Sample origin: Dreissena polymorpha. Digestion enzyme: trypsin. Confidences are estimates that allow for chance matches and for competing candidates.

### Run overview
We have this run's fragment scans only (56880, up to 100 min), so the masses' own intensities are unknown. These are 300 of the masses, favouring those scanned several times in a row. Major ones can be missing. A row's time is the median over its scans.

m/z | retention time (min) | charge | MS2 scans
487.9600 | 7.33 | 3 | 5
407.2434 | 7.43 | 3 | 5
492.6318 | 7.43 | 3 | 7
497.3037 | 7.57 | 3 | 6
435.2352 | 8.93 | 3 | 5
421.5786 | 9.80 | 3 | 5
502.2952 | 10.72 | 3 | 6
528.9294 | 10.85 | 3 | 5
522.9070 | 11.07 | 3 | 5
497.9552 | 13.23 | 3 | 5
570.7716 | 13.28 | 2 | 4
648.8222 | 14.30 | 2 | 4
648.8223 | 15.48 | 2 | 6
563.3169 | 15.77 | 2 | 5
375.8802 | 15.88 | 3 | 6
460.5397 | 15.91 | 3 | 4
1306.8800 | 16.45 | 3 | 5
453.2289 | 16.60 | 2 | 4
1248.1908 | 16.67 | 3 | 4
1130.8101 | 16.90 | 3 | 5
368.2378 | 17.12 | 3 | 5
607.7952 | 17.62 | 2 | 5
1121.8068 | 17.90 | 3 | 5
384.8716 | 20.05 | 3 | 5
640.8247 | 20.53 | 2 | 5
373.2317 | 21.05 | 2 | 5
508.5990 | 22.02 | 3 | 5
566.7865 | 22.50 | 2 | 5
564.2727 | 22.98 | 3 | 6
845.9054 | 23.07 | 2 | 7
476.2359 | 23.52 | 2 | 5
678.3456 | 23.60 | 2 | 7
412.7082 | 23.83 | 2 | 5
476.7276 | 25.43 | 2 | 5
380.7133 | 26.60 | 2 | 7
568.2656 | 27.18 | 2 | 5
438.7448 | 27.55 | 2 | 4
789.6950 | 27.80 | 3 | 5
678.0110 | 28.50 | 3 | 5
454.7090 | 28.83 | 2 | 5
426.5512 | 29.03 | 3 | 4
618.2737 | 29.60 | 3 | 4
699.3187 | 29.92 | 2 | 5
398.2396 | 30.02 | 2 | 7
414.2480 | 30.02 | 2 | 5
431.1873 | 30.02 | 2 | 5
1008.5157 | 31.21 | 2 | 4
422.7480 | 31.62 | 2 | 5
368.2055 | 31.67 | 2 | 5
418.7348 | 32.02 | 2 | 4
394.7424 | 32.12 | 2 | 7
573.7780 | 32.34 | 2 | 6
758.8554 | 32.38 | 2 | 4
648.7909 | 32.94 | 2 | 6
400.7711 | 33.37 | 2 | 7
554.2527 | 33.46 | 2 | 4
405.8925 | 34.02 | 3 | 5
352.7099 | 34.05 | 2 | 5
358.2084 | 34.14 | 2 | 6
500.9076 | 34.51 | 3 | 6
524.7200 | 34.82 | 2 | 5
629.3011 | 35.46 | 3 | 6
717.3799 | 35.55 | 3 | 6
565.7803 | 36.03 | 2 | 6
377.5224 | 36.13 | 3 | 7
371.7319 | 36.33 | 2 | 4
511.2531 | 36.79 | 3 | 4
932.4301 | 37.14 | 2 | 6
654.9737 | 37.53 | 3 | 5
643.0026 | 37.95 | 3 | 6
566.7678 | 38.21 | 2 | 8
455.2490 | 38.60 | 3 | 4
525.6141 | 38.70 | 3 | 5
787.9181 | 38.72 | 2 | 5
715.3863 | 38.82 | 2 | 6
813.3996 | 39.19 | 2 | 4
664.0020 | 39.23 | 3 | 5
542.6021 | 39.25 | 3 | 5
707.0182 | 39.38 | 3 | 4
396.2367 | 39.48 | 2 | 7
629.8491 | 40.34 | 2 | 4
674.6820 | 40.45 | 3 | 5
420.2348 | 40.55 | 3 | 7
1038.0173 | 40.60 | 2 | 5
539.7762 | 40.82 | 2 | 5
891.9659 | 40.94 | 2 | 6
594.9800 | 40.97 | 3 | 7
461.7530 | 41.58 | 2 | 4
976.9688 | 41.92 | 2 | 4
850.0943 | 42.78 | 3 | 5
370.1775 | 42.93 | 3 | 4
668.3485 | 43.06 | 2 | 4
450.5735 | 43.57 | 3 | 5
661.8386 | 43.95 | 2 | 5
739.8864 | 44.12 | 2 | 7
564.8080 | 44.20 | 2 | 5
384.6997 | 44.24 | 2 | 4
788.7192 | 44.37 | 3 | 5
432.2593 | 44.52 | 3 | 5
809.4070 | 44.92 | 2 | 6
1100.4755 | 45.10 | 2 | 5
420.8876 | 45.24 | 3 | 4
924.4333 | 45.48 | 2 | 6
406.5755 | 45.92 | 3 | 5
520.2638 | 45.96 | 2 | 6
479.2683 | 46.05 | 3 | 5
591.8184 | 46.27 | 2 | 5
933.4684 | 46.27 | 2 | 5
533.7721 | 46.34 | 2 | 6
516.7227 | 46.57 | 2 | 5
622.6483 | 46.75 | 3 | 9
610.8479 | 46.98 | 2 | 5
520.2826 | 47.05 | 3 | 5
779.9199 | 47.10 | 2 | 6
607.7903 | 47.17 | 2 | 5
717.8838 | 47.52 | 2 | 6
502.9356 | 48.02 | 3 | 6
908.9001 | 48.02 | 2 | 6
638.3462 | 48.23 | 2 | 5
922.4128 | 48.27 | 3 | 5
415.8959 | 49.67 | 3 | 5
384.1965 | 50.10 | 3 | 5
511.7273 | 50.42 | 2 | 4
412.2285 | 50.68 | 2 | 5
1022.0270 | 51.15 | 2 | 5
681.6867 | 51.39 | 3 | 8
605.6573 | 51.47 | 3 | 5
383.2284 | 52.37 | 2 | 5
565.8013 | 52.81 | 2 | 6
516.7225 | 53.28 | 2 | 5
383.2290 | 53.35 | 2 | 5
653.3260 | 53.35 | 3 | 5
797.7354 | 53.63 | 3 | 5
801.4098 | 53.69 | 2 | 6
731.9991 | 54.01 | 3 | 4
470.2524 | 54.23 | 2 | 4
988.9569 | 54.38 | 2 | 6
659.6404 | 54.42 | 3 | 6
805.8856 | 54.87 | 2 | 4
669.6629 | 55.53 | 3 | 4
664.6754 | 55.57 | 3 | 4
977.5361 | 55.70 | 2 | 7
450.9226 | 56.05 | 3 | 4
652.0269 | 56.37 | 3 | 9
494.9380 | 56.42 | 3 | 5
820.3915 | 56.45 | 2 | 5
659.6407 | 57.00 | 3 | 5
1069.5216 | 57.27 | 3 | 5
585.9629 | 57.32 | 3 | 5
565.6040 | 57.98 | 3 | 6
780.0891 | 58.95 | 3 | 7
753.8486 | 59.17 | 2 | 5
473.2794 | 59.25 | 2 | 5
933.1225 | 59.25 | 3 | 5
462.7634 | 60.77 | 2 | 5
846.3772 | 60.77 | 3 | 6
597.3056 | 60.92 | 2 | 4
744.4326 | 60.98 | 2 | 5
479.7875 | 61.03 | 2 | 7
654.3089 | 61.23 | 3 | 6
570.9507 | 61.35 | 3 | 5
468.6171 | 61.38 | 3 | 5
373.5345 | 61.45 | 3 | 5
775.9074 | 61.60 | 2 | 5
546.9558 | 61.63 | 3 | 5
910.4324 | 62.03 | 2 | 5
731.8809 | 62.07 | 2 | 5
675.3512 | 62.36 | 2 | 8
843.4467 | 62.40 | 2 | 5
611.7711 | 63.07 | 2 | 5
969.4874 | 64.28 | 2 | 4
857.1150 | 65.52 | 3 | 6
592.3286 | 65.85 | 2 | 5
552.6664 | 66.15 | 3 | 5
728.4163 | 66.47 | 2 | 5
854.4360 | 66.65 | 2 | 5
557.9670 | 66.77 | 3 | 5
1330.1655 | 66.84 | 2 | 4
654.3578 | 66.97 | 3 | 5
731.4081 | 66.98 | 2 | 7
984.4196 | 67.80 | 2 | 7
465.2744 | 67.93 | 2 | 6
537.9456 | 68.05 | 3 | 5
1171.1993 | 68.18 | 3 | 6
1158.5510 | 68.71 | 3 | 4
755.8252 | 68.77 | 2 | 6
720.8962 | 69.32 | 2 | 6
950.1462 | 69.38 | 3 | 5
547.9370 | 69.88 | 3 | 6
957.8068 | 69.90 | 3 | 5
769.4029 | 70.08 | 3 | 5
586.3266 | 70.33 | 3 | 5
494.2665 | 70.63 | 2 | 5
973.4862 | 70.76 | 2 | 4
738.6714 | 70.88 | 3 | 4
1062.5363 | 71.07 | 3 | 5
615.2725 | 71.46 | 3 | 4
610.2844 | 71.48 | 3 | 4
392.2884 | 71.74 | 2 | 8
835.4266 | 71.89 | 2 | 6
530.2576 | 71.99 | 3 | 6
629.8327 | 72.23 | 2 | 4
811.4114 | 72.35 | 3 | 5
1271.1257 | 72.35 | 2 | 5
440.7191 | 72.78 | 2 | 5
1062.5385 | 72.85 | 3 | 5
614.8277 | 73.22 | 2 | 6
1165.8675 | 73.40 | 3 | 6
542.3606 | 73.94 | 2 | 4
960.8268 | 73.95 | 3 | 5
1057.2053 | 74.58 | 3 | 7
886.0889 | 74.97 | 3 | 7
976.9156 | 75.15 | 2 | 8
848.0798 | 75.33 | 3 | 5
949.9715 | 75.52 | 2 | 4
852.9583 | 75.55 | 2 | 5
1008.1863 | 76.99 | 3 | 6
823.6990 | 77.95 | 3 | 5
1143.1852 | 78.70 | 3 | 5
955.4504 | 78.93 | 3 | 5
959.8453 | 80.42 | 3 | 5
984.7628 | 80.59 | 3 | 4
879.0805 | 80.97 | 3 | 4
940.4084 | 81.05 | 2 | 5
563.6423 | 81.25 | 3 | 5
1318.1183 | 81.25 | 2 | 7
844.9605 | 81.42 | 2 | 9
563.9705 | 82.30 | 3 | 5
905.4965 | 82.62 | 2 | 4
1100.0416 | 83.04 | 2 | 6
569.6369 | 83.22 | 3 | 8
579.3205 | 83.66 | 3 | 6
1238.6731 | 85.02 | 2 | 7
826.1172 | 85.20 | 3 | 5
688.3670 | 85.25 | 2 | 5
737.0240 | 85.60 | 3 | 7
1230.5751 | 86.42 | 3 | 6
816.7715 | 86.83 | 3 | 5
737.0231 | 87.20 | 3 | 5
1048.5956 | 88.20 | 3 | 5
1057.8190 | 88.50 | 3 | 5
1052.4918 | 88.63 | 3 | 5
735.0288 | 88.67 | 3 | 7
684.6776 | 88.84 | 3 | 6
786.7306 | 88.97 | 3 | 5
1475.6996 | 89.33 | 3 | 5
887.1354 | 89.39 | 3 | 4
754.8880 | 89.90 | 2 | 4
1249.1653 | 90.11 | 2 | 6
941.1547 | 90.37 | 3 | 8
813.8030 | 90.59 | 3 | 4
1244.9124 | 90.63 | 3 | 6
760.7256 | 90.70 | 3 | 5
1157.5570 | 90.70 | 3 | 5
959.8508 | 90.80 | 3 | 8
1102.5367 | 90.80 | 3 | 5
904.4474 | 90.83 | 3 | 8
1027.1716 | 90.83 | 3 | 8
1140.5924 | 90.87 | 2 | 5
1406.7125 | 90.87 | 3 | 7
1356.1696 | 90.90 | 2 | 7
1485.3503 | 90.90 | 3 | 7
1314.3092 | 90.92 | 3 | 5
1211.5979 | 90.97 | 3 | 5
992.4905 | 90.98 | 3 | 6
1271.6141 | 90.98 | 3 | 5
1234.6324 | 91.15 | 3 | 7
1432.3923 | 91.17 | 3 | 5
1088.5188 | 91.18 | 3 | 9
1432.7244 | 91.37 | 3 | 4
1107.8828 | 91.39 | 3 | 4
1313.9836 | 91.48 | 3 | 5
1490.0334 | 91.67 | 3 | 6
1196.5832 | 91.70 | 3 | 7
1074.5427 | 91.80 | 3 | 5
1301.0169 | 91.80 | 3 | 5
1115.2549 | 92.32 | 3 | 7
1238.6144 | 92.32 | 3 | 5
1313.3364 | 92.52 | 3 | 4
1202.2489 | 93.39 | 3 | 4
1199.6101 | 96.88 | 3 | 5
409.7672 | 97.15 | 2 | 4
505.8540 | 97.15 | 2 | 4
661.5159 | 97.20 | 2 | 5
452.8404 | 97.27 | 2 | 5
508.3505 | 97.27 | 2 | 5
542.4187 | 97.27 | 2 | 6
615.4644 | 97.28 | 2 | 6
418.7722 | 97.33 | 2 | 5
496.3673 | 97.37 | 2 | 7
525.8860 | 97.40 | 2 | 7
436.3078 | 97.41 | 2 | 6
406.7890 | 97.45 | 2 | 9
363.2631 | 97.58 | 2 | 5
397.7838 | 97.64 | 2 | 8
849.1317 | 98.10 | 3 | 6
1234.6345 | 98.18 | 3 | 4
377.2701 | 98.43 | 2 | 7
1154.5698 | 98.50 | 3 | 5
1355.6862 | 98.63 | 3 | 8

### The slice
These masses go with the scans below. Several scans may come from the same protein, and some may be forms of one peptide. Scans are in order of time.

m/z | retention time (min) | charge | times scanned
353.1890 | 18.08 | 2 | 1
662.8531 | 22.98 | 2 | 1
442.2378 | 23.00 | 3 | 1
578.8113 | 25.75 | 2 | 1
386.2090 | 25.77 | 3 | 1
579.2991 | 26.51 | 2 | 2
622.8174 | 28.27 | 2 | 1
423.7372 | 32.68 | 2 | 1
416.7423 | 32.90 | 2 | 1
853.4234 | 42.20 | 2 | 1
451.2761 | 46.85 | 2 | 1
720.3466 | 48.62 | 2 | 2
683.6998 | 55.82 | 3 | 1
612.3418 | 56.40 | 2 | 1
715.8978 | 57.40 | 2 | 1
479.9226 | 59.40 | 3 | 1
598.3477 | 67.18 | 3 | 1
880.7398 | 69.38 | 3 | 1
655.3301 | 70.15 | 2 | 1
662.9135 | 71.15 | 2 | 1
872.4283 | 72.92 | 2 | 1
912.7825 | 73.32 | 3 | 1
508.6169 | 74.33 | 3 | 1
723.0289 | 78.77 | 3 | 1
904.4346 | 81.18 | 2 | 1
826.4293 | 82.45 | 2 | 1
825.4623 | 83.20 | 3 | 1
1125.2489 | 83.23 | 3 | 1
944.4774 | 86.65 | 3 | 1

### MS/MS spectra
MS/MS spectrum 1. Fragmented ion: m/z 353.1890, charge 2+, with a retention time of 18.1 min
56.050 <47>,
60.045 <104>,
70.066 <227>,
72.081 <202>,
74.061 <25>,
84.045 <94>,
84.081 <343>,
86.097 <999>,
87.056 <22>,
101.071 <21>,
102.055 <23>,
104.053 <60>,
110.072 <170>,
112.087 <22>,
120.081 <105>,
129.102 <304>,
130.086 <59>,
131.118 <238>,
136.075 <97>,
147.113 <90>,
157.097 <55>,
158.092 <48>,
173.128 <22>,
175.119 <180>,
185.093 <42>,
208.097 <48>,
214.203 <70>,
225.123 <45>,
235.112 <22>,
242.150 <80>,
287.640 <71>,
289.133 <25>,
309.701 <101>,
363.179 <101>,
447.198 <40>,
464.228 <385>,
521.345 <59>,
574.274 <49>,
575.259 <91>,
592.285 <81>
Annotation: -
Suggested sequence: no confident match

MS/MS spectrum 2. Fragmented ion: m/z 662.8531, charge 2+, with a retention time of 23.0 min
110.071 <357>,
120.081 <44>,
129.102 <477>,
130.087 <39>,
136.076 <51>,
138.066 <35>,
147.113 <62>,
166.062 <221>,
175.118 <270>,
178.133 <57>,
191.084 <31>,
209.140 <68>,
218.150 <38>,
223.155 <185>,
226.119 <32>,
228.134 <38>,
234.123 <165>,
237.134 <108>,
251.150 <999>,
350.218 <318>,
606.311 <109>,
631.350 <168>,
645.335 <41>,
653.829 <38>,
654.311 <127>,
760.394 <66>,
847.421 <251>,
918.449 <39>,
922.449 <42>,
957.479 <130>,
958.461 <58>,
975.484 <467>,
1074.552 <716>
Annotation:
y1 175.118
y6 631.350
y7 760.394
y8 847.421
y9 975.484
y10 1074.552
y11++ 606.311
b2 251.150
b3 350.218
y9-H2O 957.479
y9-NH3 958.461
a2 223.155
internal-HV-CO 209.140
internal-VQ 228.134
internal-HV 237.134
immonium H 110.071
Suggested sequence: LHVQSEGGTIQR
Match confidence: near certain, 99%
Source protein: phosphatidylinositol-3,4,5-trisphosphate 5-phosphatase (DPMN_132878, A0A9D4J9A1)

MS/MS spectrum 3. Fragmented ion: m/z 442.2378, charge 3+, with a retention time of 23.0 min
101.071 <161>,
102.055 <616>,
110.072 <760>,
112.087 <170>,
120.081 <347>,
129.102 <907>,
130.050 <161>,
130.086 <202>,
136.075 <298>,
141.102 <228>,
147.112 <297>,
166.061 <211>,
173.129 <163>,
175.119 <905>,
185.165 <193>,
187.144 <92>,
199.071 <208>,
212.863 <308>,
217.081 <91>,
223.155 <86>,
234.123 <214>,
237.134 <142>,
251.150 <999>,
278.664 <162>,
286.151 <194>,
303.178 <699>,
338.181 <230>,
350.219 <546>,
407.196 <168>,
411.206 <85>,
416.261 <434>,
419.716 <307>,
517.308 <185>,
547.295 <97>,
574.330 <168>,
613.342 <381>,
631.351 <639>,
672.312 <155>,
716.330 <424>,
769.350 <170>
The same neutral mass as scan 2, at another charge and at about the same time. Recurring here: that scan's b2, b3, y1 and y6.
Annotation:
y1 175.119
y2 303.178
y3 416.261
y4 517.308
y5 574.330
y6 631.351
b2 251.150
b3 350.219
y2-NH3 286.151
y5-H2O++ 278.664
y6-H2O 613.342
b5-H2O 547.295
a2 223.155
internal-SE-H2O 199.071
internal-SE 217.081
internal-HV 237.134
immonium Q 101.071
immonium E 102.055
immonium H 110.072
immonium R-NH3 112.087
Suggested sequence: LHVQSEGGTIQR
Match confidence: near certain, 99%
Source protein: phosphatidylinositol-3,4,5-trisphosphate 5-phosphatase (DPMN_132878, A0A9D4J9A1)

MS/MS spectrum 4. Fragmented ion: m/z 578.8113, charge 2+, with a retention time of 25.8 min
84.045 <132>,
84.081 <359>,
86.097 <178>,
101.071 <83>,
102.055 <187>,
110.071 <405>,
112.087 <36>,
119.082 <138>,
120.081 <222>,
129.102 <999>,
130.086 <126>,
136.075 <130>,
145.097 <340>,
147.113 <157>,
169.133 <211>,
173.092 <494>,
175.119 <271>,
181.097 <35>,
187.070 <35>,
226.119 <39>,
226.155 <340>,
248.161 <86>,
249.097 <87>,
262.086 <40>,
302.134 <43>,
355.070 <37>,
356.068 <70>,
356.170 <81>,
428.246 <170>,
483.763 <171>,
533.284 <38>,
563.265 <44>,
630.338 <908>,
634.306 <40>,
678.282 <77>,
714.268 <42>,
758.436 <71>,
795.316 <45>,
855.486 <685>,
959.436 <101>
Annotation:
y1 175.119
y4 533.284
y5 630.338
y6 758.436
y7 855.486
y7++ 428.246
b2 173.092
b3 302.134
y8-H2O++ 483.763
a2 145.097
internal-PK 226.155
immonium E-H2O 84.045
immonium K-NH3 84.081
immonium L/I 86.097
immonium E 102.055
immonium R-NH3 112.087
Suggested sequence: TAEPKPLNMR
Match confidence: near certain, 99%
Source protein: Cytochrome P450 (DPMN_035140, A0A9D4M6Z3)

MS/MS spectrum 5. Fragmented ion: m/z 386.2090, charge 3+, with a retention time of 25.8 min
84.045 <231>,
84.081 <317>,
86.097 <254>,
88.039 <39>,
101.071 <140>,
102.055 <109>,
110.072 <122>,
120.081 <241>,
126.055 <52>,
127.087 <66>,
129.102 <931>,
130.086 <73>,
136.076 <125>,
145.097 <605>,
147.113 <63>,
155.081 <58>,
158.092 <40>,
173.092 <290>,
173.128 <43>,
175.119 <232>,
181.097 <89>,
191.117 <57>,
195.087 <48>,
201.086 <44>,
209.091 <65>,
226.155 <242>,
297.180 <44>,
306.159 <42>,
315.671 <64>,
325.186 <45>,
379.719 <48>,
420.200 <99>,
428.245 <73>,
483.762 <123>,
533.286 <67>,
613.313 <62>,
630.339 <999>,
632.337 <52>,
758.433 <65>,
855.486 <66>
Same neutral mass as scan 4, at another charge and at about the same time. Recurring here: that scan's b2, y1, y4, y5, y6, y7 and y7++.
Annotation:
y1 175.119
y2 306.159
y3 420.200
y4 533.286
y5 630.339
y5++ 315.671
y6 758.433
y6++ 379.719
y7 855.486
y7++ 428.245
b2 173.092
y1-NH3 158.092
y5-NH3 613.313
y8-H2O++ 483.762
b2-H2O 155.081
a2 145.097
internal-AE 201.086
internal-PK 226.155
internal-PLN 325.186
immonium E-H2O 84.045
immonium K-NH3 84.081
immonium L/I 86.097
immonium E 102.055
Suggested sequence: TAEPKPLNMR
Match confidence: near certain, 99%
Source protein: Cytochrome P450 (DPMN_035140, A0A9D4M6Z3)

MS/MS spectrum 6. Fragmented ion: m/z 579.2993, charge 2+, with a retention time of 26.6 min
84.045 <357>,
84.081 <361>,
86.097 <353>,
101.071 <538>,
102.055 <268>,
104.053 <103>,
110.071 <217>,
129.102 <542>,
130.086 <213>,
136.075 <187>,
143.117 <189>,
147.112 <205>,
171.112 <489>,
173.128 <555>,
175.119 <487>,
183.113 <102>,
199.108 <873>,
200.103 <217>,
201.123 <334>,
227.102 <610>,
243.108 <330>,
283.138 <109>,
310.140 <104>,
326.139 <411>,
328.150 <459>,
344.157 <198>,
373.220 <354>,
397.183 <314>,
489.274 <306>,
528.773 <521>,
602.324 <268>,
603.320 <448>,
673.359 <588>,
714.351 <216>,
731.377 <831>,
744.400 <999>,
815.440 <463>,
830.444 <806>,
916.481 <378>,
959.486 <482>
Annotation:
y1 175.119
y4 489.274
y5 603.320
y6 731.377
y7 830.444
y8 959.486
y9++ 528.773
b2 199.108
b3 328.150
y6-NH3 714.351
b3-H2O 310.140
a2 171.112
internal-SI-CO 173.128
internal-SI-H2O 183.113
internal-SI 201.123
internal-PE 227.102
internal-QN 243.108
immonium E-H2O 84.045
immonium L/I 86.097
immonium Q 101.071
immonium E 102.055
Suggested sequence: TPEVQNSINR
Match confidence: near certain, 99%
Source protein: NTR domain-containing protein (DPMN_187031, A0A9D4DN93)

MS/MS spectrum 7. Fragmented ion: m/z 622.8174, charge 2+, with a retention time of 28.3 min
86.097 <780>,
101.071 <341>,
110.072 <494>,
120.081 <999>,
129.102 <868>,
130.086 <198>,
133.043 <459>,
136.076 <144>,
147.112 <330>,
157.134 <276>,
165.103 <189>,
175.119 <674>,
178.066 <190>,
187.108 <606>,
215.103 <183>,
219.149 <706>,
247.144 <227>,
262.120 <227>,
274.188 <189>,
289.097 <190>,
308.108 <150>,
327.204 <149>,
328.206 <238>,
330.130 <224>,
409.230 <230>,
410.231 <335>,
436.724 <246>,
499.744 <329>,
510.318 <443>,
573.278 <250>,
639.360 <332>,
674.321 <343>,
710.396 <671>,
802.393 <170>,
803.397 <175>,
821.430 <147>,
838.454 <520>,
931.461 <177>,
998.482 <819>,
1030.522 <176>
Annotation:
y1 175.119
y2 274.188
y4 510.318
y5 639.360
y6 710.396
y7 838.454
y8 998.482
y8++ 499.744
y9++ 573.278
b2 247.144
y7-NH3 821.430
a2 219.149
internal-C[+57.0215]Q 289.097
internal-FC[+57.0215] 308.108
immonium Q 101.071
immonium H 110.072
immonium F 120.081
immonium C(cam) 133.043
Suggested sequence: VFC[+57.0215]QAEHVVR
Match confidence: very likely, 90%
Source protein: NTR domain-containing protein (DPMN_187031, A0A9D4DN93)

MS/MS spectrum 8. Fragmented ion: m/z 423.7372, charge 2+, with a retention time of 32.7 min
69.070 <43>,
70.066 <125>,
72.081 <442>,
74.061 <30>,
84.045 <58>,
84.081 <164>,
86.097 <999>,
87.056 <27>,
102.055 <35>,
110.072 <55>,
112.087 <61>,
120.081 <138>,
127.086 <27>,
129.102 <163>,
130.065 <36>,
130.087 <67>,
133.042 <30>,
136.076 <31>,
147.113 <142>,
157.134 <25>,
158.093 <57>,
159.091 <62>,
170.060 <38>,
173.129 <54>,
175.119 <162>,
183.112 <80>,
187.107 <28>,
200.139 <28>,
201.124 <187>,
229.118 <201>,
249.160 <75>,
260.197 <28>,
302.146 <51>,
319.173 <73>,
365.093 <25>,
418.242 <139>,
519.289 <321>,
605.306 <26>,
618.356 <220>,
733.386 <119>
Annotation:
y1 175.119
y3 319.173
y4 418.242
y5 519.289
y6 618.356
y7 733.386
b2 229.118
y1-NH3 158.093
y3-NH3 302.146
a2 201.124
internal-VS 187.107
immonium V 72.081
immonium T 74.061
immonium L/I 86.097
immonium R-NH3 112.087
Suggested sequence: IDVTVSGR
Match confidence: near certain, 99%
Source protein: NTR domain-containing protein (DPMN_187031, A0A9D4DN93)

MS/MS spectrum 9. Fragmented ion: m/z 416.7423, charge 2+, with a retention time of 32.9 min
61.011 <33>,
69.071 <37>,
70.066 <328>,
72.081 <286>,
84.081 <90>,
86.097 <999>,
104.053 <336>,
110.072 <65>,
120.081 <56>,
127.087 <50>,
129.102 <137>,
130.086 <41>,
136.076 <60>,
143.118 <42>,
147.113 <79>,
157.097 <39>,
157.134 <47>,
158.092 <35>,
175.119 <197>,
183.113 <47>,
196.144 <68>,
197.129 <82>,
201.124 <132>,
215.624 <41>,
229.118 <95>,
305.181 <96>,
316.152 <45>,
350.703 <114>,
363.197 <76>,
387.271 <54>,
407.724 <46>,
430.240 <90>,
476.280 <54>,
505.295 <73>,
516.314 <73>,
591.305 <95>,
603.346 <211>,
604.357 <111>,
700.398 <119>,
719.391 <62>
Annotation:
y1 147.113
y3 305.181
y5 505.295
y7 719.391
b2 229.118
y1-H2O 129.102
y1-NH3 130.086
a2 201.124
internal-DVT 316.152
immonium V 72.081
immonium K-NH3 84.081
immonium L/I 86.097
Suggested sequence: IDVTVSAK
Match confidence: near certain, 99%
Source protein: NTR domain-containing protein (DPMN_187031, A0A9D4DN93)

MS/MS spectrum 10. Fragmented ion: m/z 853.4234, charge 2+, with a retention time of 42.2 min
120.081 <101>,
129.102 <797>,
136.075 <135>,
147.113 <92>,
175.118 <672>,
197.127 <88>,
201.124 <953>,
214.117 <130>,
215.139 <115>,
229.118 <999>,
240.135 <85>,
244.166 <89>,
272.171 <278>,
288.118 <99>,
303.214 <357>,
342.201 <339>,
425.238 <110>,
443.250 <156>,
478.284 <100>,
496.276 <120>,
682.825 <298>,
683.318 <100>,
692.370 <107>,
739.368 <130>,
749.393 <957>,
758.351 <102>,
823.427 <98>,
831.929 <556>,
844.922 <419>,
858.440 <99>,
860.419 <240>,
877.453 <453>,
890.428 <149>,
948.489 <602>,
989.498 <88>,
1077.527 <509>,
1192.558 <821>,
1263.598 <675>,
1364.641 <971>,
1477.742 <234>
Annotation:
y1 175.118
y2 303.214
y5 692.370
y6 749.393
y7 877.453
y8 948.489
y9 1077.527
y10 1192.558
y11 1263.598
y12 1364.641
y12++ 682.825
y13 1477.742
y13++ 739.368
b2 229.118
b3 342.201
b4 443.250
b7 758.351
y7-NH3 860.419
b4-H2O 425.238
b5-H2O 496.276
a2 201.124
internal-IT-H2O 197.127
internal-IT 215.139
internal-TAD 288.118
immonium Y 136.075
Suggested sequence: DIITADEAQGPYEKR
Match confidence: near certain, 99%
Source protein: EF-hand domain-containing protein (DPMN_136685, A0A9D4G1B5)

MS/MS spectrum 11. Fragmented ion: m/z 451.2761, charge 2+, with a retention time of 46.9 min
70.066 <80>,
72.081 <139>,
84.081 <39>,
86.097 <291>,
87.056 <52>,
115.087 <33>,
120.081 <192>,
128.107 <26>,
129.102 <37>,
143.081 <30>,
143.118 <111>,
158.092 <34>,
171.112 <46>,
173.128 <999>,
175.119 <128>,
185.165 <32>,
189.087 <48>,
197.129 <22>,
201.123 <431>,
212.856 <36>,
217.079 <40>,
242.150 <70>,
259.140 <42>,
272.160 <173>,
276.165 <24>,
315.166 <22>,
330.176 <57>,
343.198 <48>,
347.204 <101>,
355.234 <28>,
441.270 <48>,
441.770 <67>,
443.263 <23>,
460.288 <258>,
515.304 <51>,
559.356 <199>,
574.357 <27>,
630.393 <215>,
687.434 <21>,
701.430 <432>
Annotation:
y1 175.119
y2 276.165
y3 347.204
y4 460.288
y5 559.356
y6 630.393
y7 701.430
b2 201.123
b3 272.160
b4 343.198
y1-NH3 158.092
y2-NH3 259.140
y3-NH3 330.176
y4-NH3 443.263
a2 173.128
internal-AA-CO 115.087
internal-AA 143.081
internal-AV-CO 143.118
internal-AV 171.112
internal-AAV 242.150
internal-LAAV 355.234
immonium V 72.081
immonium L/I 86.097
Suggested sequence: SLAAVIATR
Match confidence: near certain, 99%
Source protein: Uncharacterized protein (DPMN_021268, A0A9D4NNH3)

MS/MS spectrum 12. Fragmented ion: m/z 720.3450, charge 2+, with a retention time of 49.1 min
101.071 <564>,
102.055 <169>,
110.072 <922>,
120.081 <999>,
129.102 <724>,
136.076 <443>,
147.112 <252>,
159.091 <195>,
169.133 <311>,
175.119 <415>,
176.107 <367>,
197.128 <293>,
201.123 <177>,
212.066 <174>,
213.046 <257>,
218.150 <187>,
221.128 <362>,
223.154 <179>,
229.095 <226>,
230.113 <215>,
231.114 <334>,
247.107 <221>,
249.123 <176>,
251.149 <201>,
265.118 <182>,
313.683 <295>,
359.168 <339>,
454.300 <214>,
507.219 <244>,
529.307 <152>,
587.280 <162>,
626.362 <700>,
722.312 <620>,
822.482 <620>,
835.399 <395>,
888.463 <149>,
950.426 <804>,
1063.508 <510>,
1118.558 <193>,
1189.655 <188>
Annotation:
y1 147.112
y2 218.150
y4 507.219
y6 722.312
y7 835.399
y8 950.426
y9 1063.508
b2 249.123
y1-H2O 129.102
y2-NH3 201.123
b2-H2O 231.114
b3-H2O 359.168
b5-H2O 587.280
a2 221.128
immonium Q 101.071
immonium E 102.055
immonium F 120.081
Suggested sequence: FTQLDLSQC[+57.0215]EAK
Match confidence: near certain, 99%
Source protein: phosphatidylinositol-3,4,5-trisphosphate 5-phosphatase (DPMN_132878, A0A9D4J9A1)

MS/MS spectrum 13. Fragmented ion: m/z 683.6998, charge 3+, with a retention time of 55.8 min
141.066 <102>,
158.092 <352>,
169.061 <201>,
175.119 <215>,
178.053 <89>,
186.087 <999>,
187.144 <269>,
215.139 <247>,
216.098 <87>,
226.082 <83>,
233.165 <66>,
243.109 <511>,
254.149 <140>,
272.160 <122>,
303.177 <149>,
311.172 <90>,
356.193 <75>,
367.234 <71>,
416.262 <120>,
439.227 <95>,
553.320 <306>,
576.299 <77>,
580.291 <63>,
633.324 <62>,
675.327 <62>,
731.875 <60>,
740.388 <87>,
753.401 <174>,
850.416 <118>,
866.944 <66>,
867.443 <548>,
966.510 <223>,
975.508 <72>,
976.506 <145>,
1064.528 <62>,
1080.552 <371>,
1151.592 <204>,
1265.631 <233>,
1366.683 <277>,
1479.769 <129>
Annotation:
y1 175.119
y2 303.177
y3 416.262
y4 553.320
y6 753.401
y7 867.443
y8 966.510
y9 1080.552
y10 1151.592
y10++ 576.299
y11 1265.631
y11++ 633.324
y12 1366.683
y13 1479.769
y13++ 740.388
b2 186.087
b3 243.109
b4 356.193
y7-NH3 850.416
y12-NH3++ 675.327
y13-NH3++ 731.875
b2-NH3 169.061
b3-NH3 226.082
b5-H2O 439.227
a2 158.092
internal-LT-CO 187.144
internal-LT 215.139
internal-TN 216.098
internal-GLT-H2O 254.149
internal-GLT 272.160
Suggested sequence: NAGLTILTNANVNAEHIQR
Match confidence: near certain, 99%
Source protein: NTR domain-containing protein (DPMN_187031, A0A9D4DN93)

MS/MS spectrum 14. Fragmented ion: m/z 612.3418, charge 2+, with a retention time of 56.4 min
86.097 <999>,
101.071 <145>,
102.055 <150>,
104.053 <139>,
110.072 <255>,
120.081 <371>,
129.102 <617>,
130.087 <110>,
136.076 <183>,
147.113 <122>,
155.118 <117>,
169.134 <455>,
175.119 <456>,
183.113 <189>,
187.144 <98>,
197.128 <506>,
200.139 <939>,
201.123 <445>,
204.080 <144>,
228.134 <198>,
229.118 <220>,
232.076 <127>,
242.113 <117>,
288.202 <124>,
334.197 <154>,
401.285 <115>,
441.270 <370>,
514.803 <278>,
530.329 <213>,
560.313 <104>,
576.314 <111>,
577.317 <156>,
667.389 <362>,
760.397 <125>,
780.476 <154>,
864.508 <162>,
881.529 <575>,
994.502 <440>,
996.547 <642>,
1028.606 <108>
Annotation:
y1 175.119
y2 288.202
y3 401.285
y4 530.329
y5 667.389
y5++ 334.197
y6 780.476
y7 881.529
y8 996.547
b2 228.134
a2 200.139
internal-ID-CO 201.123
internal-ID 229.118
immonium L/I 86.097
immonium E 102.055
immonium H 110.072
Suggested sequence: NIDTLHELLR
Match confidence: near certain, 99%
Source protein: phosphatidylinositol-3,4,5-trisphosphate 5-phosphatase (DPMN_132878, A0A9D4J9A1)

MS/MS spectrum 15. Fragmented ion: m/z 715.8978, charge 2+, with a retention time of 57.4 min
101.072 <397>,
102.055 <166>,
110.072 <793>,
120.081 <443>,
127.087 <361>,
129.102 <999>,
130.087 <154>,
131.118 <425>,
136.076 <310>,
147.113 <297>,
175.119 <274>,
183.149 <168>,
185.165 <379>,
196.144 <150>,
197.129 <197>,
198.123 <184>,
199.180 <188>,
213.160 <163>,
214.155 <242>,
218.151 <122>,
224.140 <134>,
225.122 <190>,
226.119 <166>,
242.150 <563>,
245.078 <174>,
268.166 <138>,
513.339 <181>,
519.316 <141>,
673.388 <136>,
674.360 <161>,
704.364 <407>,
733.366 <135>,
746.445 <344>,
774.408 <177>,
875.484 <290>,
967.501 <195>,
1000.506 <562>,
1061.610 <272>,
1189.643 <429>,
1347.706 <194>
Annotation:
y1 147.113
y2 218.151
y5 519.316
y8 746.445
y9 875.484
y12 1189.643
b2 242.150
y1-H2O 129.102
y1-NH3 130.087
b2-H2O 224.140
b2-NH3 225.122
a2 214.155
immonium Q 101.072
immonium E 102.055
Suggested sequence: LQSNLEGGITSLAK
Match confidence: very likely, 90%
Source protein: Uncharacterized protein (DPMN_070076, A0A9D3Z2K3)

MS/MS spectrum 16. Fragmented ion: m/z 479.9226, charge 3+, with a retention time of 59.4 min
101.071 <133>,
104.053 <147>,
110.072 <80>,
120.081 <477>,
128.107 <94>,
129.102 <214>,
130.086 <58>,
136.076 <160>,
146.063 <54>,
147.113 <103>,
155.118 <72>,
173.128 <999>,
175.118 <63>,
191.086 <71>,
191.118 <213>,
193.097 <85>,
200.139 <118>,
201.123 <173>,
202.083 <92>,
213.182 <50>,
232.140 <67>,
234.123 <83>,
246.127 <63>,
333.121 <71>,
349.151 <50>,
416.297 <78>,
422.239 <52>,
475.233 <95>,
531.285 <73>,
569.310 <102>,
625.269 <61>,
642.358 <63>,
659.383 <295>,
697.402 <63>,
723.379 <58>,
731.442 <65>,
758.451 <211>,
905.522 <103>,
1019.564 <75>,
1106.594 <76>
Annotation:
y1 147.113
y3 416.297
y5 659.383
y6 758.451
y7 905.522
y8 1019.564
y9 1106.594
b2 201.123
y1-H2O 129.102
y1-NH3 130.086
y3-NH3++ 200.139
y5-NH3 642.358
a2 173.128
internal-SN 202.083
internal-MSN 333.121
internal-SNF 349.151
internal-NFVN 475.233
immonium M 104.053
immonium F 120.081
Suggested sequence: TVMSNFVNELRK
Match confidence: near certain, 99%
Source protein: NTR domain-containing protein (DPMN_187031, A0A9D4DN93)

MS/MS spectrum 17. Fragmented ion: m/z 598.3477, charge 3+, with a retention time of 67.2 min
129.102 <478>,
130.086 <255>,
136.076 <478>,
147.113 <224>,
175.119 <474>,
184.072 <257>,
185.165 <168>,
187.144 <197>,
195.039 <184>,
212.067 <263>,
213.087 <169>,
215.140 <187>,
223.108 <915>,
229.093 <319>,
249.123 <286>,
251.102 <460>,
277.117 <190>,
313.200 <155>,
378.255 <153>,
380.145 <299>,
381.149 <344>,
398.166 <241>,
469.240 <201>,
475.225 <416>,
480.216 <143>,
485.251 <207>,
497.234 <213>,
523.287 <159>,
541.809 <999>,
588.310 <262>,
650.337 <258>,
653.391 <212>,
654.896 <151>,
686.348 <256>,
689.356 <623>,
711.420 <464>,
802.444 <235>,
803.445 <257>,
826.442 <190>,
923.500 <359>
Annotation:
y1 175.119
y3 485.251
y5 711.420
y6 826.442
y7 923.500
b9++ 541.809
b11++ 654.896
b5-NH3 653.391
immonium Y 136.076
Suggested sequence: LRRPFLSPDIIFYR
Match confidence: very likely, 90%
Source protein: Cytochrome P450 (DPMN_035140, A0A9D4M6Z3)

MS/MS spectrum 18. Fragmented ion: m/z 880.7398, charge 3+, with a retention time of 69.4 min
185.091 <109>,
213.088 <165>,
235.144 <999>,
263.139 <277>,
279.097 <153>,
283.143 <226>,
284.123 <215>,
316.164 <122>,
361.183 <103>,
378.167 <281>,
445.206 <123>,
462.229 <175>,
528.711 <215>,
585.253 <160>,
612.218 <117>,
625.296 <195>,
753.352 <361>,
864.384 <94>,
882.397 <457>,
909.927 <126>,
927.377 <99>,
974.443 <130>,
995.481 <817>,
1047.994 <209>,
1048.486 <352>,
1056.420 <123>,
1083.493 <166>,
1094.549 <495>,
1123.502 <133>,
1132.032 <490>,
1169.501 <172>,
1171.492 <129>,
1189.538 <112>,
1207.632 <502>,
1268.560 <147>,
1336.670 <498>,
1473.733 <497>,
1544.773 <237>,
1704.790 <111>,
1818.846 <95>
Annotation:
y3 361.183
y4 462.229
y5 625.296
y6 753.352
y7 882.397
y8 995.481
y9 1094.549
y10 1207.632
y11 1336.670
y12 1473.733
y13 1544.773
y14 1704.790
y15 1818.846
y15++ 909.927
y16++ 974.443
y18++ 1083.493
y19++ 1132.032
y20++ 1189.538
b2 263.139
b3 378.167
y4-NH3 445.206
y7-H2O 864.384
y19-NH3++ 1123.502
a2 235.144
internal-DP-CO 185.091
internal-DP 213.088
internal-YD 279.097
internal-DPA 284.123
internal-PAF 316.164
Suggested sequence: VYDPAFENC[+57.0215]AHELVLEQYTGER
Match confidence: near certain, 99%
Source protein: NTR domain-containing protein (DPMN_187031, A0A9D4DN93)

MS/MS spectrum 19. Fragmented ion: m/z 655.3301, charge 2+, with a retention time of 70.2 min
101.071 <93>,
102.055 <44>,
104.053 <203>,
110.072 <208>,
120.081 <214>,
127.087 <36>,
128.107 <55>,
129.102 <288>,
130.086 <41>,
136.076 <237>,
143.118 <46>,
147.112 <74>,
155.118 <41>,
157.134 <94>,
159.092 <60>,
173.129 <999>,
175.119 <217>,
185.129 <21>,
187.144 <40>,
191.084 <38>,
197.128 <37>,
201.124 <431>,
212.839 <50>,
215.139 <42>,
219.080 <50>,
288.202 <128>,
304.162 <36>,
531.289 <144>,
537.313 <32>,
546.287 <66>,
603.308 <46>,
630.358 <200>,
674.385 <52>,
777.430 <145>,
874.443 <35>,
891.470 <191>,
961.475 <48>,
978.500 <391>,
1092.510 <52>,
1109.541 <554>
Against scan 16, the neutral mass is about 128.10 Da lighter. Recurring here: that scan's b2. Moved by the same mass: that scan's y3 to 288.202 (y2 here), y5 to 531.289 (y4 here), y6 to 630.358 (y5 here), y7 to 777.430 (y6 here), y8 to 891.470 (y7 here).
Annotation:
y1 175.119
y2 288.202
y4 531.289
y5 630.358
y6 777.430
y7 891.470
y8 978.500
y9 1109.541
b2 201.124
y7-NH3 874.443
y8-NH3 961.475
y9-NH3 1092.510
a2 173.129
internal-MS-CO 191.084
internal-MS 219.080
immonium E 102.055
immonium M 104.053
immonium F 120.081
Suggested sequence: TVMSNFVNELR
Match confidence: near certain, 99%
Source protein: NTR domain-containing protein (DPMN_187031, A0A9D4DN93)

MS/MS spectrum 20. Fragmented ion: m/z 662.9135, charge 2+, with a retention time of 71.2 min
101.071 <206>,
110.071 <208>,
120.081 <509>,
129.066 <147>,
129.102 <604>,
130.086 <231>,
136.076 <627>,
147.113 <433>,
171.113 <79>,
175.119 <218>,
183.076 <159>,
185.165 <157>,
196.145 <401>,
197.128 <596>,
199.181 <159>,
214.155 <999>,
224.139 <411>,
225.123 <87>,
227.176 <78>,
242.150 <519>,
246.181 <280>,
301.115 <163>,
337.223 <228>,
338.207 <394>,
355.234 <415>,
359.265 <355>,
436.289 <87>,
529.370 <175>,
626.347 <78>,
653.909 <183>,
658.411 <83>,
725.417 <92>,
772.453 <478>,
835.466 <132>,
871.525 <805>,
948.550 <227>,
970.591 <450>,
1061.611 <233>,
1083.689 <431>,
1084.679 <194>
Annotation:
y1 147.113
y2 246.181
y3 359.265
y5 529.370
y6 658.411
y7 772.453
y8 871.525
y9 970.591
b2 242.150
b3 355.234
y1-H2O 129.102
y1-NH3 130.086
b2-H2O 224.139
b2-NH3 225.123
b3-H2O 337.223
b3-NH3 338.207
b4-H2O 436.289
b8-H2O 835.466
b9-H2O 948.550
a1 101.071
a2 214.155
p-H2O++ 653.909
internal-GI 171.113
internal-LL-CO 199.181
internal-LL 227.176
internal-NEG 301.115
Suggested sequence: QLLVVNEGILVK
Match confidence: near certain, 99%
Source protein: NTR domain-containing protein (DPMN_187031, A0A9D4DN93)

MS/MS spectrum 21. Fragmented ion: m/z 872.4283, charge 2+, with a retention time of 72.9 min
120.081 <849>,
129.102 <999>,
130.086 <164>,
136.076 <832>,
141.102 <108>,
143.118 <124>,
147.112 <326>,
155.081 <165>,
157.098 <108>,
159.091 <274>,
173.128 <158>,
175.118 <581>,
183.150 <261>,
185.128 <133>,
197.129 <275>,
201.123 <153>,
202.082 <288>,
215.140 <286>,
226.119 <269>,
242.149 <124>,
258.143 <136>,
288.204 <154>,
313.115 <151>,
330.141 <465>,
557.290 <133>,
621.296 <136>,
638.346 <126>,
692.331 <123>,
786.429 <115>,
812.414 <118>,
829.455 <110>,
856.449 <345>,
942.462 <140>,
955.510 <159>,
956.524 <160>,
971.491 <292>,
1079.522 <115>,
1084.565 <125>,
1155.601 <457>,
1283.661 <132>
Annotation:
y1 147.112
y5 638.346
y7 856.449
y9 1084.565
y10 1155.601
y11 1283.661
b2 202.082
b3 330.141
y1-H2O 129.102
y1-NH3 130.086
b3-NH3 313.115
internal-AL 185.128
internal-TI-H2O 197.129
internal-TI 215.140
immonium F 120.081
immonium Y 136.076
Suggested sequence: SNQMQALDAFNYTIK
Match confidence: very likely, 90%
Source protein: 2-aminomuconic semialdehyde dehydrogenase (DPMN_005712, A0A9D4MT96)

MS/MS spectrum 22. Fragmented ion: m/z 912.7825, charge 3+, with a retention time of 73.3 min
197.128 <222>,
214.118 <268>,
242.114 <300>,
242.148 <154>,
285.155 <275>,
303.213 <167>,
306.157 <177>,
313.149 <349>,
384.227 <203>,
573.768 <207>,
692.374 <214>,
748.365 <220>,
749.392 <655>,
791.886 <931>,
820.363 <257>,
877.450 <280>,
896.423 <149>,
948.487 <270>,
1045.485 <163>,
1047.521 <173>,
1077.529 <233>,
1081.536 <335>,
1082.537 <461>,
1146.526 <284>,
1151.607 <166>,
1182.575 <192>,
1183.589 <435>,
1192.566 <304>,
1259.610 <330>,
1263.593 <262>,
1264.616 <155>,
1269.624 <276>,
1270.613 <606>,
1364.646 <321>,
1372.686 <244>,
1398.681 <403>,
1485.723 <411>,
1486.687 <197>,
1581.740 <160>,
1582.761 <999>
Against scan 10, this peptide measures about 1030.49 Da heavier. Recurring here: scan 10's y5, y6, y7, y8, y9, y10, y11 and y12. Shifted by that mass: scan 10's b2 to 1259.610 (b12 here), b3 to 1372.686 (b13 here).
Annotation:
y2 303.213
y5 692.374
y6 749.392
y7 877.450
y8 948.487
y9 1077.529
y10 1192.566
y11 1263.593
y12 1364.646
b11 1146.526
b11++ 573.768
b12 1259.610
b13 1372.686
Suggested sequence: SGGSLNEVMRDIITADEAQGPYEKR
Match confidence: very likely, 90%
Source protein: EF-hand domain-containing protein (DPMN_136685, A0A9D4G1B5)
Further peaks fit a co-eluting peptide: AAVPSGASTGIYEALEMR, 2+, precursor 911.95. Ions: b3 242.148, y2 306.157, y6 748.365, y9 1081.536, y10 1182.575

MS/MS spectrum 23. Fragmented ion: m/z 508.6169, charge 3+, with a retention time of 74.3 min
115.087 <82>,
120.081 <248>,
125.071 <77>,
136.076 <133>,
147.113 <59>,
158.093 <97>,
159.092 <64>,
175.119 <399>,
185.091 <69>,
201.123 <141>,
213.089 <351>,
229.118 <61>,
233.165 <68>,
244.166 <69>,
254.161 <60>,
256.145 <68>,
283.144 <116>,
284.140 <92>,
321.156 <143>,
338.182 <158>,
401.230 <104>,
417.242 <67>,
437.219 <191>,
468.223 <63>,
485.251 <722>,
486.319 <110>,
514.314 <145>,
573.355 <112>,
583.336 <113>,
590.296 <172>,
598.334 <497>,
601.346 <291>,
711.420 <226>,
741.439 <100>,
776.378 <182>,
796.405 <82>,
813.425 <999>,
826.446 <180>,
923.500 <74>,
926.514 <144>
Against scan 17, the neutral mass is about 269.19 Da lighter. Recurring here: that scan's y1, y3, y5, y6 and y7.
Annotation:
y1 175.119
y2 338.182
y3 485.251
y4 598.334
y5 711.420
y6 826.446
y7 923.500
b2 254.161
b3 401.230
b4 514.314
b5 601.346
b7 813.425
b8 926.514
y1-NH3 158.093
y2-NH3 321.156
y3-NH3 468.223
b5-H2O 583.336
b7-NH3 796.405
a4 486.319
a5 573.355
internal-SP 185.091
internal-LS 201.123
internal-PD 213.089
internal-DI 229.118
immonium F 120.081
immonium Y 136.076
Suggested sequence: RPFLSPDIIFYR
Match confidence: near certain, 99%
Source protein: Cytochrome P450 (DPMN_035140, A0A9D4M6Z3)

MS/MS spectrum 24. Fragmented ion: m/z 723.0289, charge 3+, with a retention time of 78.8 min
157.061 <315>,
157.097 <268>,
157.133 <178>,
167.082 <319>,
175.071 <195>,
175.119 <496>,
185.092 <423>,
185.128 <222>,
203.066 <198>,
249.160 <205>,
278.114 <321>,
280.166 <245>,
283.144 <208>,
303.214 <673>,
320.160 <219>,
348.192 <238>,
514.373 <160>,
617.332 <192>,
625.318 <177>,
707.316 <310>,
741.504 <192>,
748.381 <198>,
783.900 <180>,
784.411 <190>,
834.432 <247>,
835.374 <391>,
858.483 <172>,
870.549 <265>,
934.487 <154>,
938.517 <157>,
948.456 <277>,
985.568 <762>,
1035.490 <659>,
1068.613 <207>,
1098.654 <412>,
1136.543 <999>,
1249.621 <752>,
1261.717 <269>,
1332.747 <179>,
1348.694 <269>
Annotation:
y1 175.119
y5 707.316
y6 835.374
y7 948.456
y8 1035.490
y9 1136.543
y10 1249.621
y10++ 625.318
y11 1348.694
y12++ 748.381
y13++ 783.900
y14++ 834.432
y16++ 934.487
b2 203.066
a2 175.071
internal-PS-CO 157.097
internal-PS-H2O 167.082
internal-PS 185.092
internal-TAF 320.160
internal-PSLTAF 617.332
Suggested sequence: SDPSLTAFVLTSLQEC[+71.0371]TQR
Match confidence: likely, 70%
Lower-ranked matches: another sequence or form, long shot, 30%
Source protein: NTR domain-containing protein (DPMN_187031, A0A9D4DN93), if the peptide is right

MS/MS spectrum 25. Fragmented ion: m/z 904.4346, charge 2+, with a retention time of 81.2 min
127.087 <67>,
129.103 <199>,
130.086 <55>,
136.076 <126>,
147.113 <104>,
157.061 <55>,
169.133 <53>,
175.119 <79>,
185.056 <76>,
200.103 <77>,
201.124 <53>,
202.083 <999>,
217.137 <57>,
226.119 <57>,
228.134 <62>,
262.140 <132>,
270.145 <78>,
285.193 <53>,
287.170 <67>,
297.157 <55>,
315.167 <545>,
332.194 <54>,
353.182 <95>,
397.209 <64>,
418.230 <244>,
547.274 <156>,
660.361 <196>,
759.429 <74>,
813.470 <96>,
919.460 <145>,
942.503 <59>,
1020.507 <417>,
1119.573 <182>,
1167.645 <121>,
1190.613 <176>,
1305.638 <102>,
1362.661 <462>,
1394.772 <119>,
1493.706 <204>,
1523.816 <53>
Annotation:
y1 147.113
y2 262.140
y4 418.230
y5 547.274
y6 660.361
y7 759.429
y8 919.460
y9 1020.507
y10 1119.573
y11 1190.613
y12 1305.638
y13 1362.661
y14 1493.706
b2 202.083
b3 315.167
y1-H2O 129.103
y1-NH3 130.086
b2-NH3 185.056
b3-H2O 297.157
a3 287.170
internal-VT 201.124
internal-NL 228.134
Suggested sequence: SNLMGDAVTC[+57.0215]VLEGVDK
Match confidence: near certain, 99%
Source protein: NTR domain-containing protein (DPMN_187031, A0A9D4DN93)

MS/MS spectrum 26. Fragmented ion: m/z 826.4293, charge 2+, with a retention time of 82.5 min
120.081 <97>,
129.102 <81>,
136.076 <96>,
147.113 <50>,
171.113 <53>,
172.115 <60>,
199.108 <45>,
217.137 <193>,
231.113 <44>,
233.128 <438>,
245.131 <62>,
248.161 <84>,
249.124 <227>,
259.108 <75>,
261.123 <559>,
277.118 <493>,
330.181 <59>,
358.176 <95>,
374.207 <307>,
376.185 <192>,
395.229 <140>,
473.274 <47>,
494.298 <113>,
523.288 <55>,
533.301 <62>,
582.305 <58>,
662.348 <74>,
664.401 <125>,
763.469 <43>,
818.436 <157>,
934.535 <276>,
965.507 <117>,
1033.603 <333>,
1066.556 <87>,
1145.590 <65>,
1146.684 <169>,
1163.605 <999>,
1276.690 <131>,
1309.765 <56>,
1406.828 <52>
Annotation:
y5 533.301
y6 662.348
y8 818.436
y9 965.507
y10 1066.556
y11 1163.605
y11++ 582.305
y12 1276.690
b2 277.118
b3 376.185
y11-H2O 1145.590
b2-H2O 259.108
b3-H2O 358.176
a2 249.124
internal-PT-CO 171.113
internal-PT 199.108
immonium F 120.081
Suggested sequence: EFVLPTFGVEISTGR
Match confidence: very likely, 90%
Source protein: NTR domain-containing protein (DPMN_187031, A0A9D4DN93)

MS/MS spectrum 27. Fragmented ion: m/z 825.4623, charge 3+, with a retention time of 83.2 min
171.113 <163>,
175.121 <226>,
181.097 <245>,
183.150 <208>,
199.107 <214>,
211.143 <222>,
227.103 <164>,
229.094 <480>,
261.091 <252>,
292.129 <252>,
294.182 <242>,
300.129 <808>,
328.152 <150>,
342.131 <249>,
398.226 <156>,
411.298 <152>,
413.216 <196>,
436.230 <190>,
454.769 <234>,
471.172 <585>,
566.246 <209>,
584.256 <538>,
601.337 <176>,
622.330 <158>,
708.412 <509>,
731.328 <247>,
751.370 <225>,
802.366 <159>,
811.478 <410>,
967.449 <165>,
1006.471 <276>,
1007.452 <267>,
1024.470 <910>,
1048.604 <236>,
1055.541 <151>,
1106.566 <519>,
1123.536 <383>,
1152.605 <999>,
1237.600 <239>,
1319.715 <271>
Annotation:
y10 1055.541
y11 1152.605
b2 261.091
b5 601.337
b7 811.478
b8++ 454.769
Suggested sequence: MEVKLPLPLTSLPGTAFANAYIK
Match confidence: very likely, 90%
Source protein: NTR domain-containing protein (DPMN_187031, A0A9D4DN93)

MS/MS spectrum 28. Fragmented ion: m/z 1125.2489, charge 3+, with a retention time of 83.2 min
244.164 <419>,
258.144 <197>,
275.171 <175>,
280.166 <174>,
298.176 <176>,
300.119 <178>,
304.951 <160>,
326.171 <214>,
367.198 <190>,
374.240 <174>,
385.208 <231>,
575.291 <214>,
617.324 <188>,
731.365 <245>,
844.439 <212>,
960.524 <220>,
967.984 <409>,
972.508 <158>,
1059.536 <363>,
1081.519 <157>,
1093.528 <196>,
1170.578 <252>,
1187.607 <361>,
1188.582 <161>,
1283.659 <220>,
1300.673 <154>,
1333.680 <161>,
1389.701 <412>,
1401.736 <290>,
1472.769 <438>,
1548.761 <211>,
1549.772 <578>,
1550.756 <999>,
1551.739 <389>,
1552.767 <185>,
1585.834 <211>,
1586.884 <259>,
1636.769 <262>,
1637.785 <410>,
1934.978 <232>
Annotation:
y2 275.171
y3 374.240
y5 617.324
y6 731.365
y7 844.439
y8 972.508
y9 1059.536
y10 1187.607
y11 1300.673
y12 1401.736
y13 1472.769
y14 1585.834
y24++ 1333.680
b14 1550.756
y2-NH3 258.144
y10-NH3 1170.578
y11-NH3 1283.659
b3-H2O 326.171
Suggested sequence: LTESFQTSAEQLQSHVLATIQSQLNNEVQK isolated at M+2
Match confidence: very likely, 85%
Lower-ranked matches: another sequence or form, long shot, 15%
Source protein: Enhancer of mRNA-decapping protein 4 C-terminal domain-containing protein (DPMN_097700, A0A9D4LC83)

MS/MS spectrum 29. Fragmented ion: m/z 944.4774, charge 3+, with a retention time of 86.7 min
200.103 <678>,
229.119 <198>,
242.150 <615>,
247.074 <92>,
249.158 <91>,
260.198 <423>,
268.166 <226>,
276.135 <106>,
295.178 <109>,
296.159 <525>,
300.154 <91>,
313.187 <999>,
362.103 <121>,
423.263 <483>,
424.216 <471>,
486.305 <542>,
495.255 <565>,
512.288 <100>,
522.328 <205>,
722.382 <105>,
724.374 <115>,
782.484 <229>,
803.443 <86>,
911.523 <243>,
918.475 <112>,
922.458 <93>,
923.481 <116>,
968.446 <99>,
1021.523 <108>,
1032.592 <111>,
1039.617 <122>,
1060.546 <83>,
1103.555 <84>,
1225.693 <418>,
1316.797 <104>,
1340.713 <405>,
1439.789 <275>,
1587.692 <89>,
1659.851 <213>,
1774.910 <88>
Annotation:
y2 260.198
y3 423.263
y4 522.328
y6 782.484
y7 911.523
y8 1039.617
y9 1225.693
y10 1340.713
y11 1439.789
y13 1659.851
b2 200.103
b3 313.187
b5 512.288
b3-H2O 295.178
b3-NH3 296.159
b4-NH3 424.216
b5-NH3 495.255
b7-H2O 722.382
b9-H2O 968.446
b15-H2O 1587.692
internal-ID 229.119
internal-LQ 242.150
internal-DM 247.074
internal-AID 300.154
internal-DMD 362.103
Suggested sequence: QALQAIDMDANGYVDWKEFLVYLK isolated at M+1
Match confidence: toss-up, 55%
Lower-ranked matches: QALQALDMDADGYVDWKEFLVYLK, long shot, 35%
More than one peptide fits the precursor and some of the fragments.
Source protein: EF-hand domain-containing protein (DPMN_034142, A0A9D4M6Z6), if the peptide is right

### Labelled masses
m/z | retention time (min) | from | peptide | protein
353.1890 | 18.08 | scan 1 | unknown | -
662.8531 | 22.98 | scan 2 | LHVQSEGGTIQR | phosphatidylinositol-3,4,5-trisphosphate 5-phosphatase (A0A9D4J9A1)
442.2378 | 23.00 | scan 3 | LHVQSEGGTIQR | phosphatidylinositol-3,4,5-trisphosphate 5-phosphatase (A0A9D4J9A1)
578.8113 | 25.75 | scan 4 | TAEPKPLNMR | Cytochrome P450 (A0A9D4M6Z3)
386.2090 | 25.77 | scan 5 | TAEPKPLNMR | Cytochrome P450 (A0A9D4M6Z3)
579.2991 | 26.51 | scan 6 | TPEVQNSINR | NTR domain-containing protein (A0A9D4DN93)
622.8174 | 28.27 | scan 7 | VFC[+57.0215]QAEHVVR | NTR domain-containing protein (A0A9D4DN93)
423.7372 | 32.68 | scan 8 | IDVTVSGR | NTR domain-containing protein (A0A9D4DN93)
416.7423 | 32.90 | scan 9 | IDVTVSAK | NTR domain-containing protein (A0A9D4DN93)
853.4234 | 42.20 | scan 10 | DIITADEAQGPYEKR | EF-hand domain-containing protein (A0A9D4G1B5)
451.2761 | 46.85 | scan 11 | SLAAVIATR | Uncharacterized protein (A0A9D4NNH3)
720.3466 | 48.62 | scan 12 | FTQLDLSQC[+57.0215]EAK | phosphatidylinositol-3,4,5-trisphosphate 5-phosphatase (A0A9D4J9A1)
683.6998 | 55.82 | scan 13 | NAGLTILTNANVNAEHIQR | NTR domain-containing protein (A0A9D4DN93)
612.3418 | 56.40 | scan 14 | NIDTLHELLR | phosphatidylinositol-3,4,5-trisphosphate 5-phosphatase (A0A9D4J9A1)
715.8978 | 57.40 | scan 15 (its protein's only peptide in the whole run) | LQSNLEGGITSLAK | Uncharacterized protein (A0A9D3Z2K3) (rests on one peptide)
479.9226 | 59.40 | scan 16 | TVMSNFVNELRK | NTR domain-containing protein (A0A9D4DN93)
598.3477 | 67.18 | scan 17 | LRRPFLSPDIIFYR | Cytochrome P450 (A0A9D4M6Z3)
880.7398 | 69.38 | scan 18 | VYDPAFENC[+57.0215]AHELVLEQYTGER | NTR domain-containing protein (A0A9D4DN93)
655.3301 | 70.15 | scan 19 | TVMSNFVNELR | NTR domain-containing protein (A0A9D4DN93)
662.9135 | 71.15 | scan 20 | QLLVVNEGILVK | NTR domain-containing protein (A0A9D4DN93)
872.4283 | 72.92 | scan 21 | SNQMQALDAFNYTIK | 2-aminomuconic semialdehyde dehydrogenase (A0A9D4MT96)
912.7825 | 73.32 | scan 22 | SGGSLNEVMRDIITADEAQGPYEKR | EF-hand domain-containing protein (A0A9D4G1B5)
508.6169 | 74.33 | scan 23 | RPFLSPDIIFYR | Cytochrome P450 (A0A9D4M6Z3)
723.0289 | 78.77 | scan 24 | SDPSLTAFVLTSLQEC[+71.0371]TQR (uncertain) | NTR domain-containing protein (A0A9D4DN93), if the peptide is right
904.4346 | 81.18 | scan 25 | SNLMGDAVTC[+57.0215]VLEGVDK | NTR domain-containing protein (A0A9D4DN93)
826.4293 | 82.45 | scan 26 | EFVLPTFGVEISTGR | NTR domain-containing protein (A0A9D4DN93)
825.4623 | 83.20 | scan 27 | MEVKLPLPLTSLPGTAFANAYIK | NTR domain-containing protein (A0A9D4DN93)
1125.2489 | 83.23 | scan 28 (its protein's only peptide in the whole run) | LTESFQTSAEQLQSHVLATIQSQLNNEVQK isolated at M+2 | Enhancer of mRNA-decapping protein 4 C-terminal domain-containing protein (A0A9D4LC83) (rests on one peptide)
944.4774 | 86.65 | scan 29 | QALQAIDMDANGYVDWKEFLVYLK isolated at M+1 (uncertain) | EF-hand domain-containing protein (A0A9D4M6Z6), if the peptide is right

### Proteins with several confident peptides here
- Scans 2, 3, 12 and 14: 3 peptides of phosphatidylinositol-3,4,5-trisphosphate 5-phosphatase (DPMN_132878, A0A9D4J9A1). These scans cover residues 18-29, 119-130 and 181-190 of its 1287 residues.
- Scans 4, 5, 17 and 23: 3 peptides of Cytochrome P450 (DPMN_035140, A0A9D4M6Z3). These scans cover residues 122-131 and 246-259 of its 531 residues.
- Scans 6, 7, 8, 9, 13, 16, 18, 19, 20, 25, 26 and 27: 12 peptides of NTR domain-containing protein (DPMN_187031, A0A9D4DN93). These scans cover residues 18-32, 42-49, 217-238, 412-430, 727-738, 776-815, 896-905, 971-980, 1146-1153 and 1517-1528 of its 1534 residues. Scan 24 may belong here too.
- Scans 10 and 22: 2 peptides of EF-hand domain-containing protein (DPMN_136685, A0A9D4G1B5). These scans cover residues 53-77 of its 189 residues.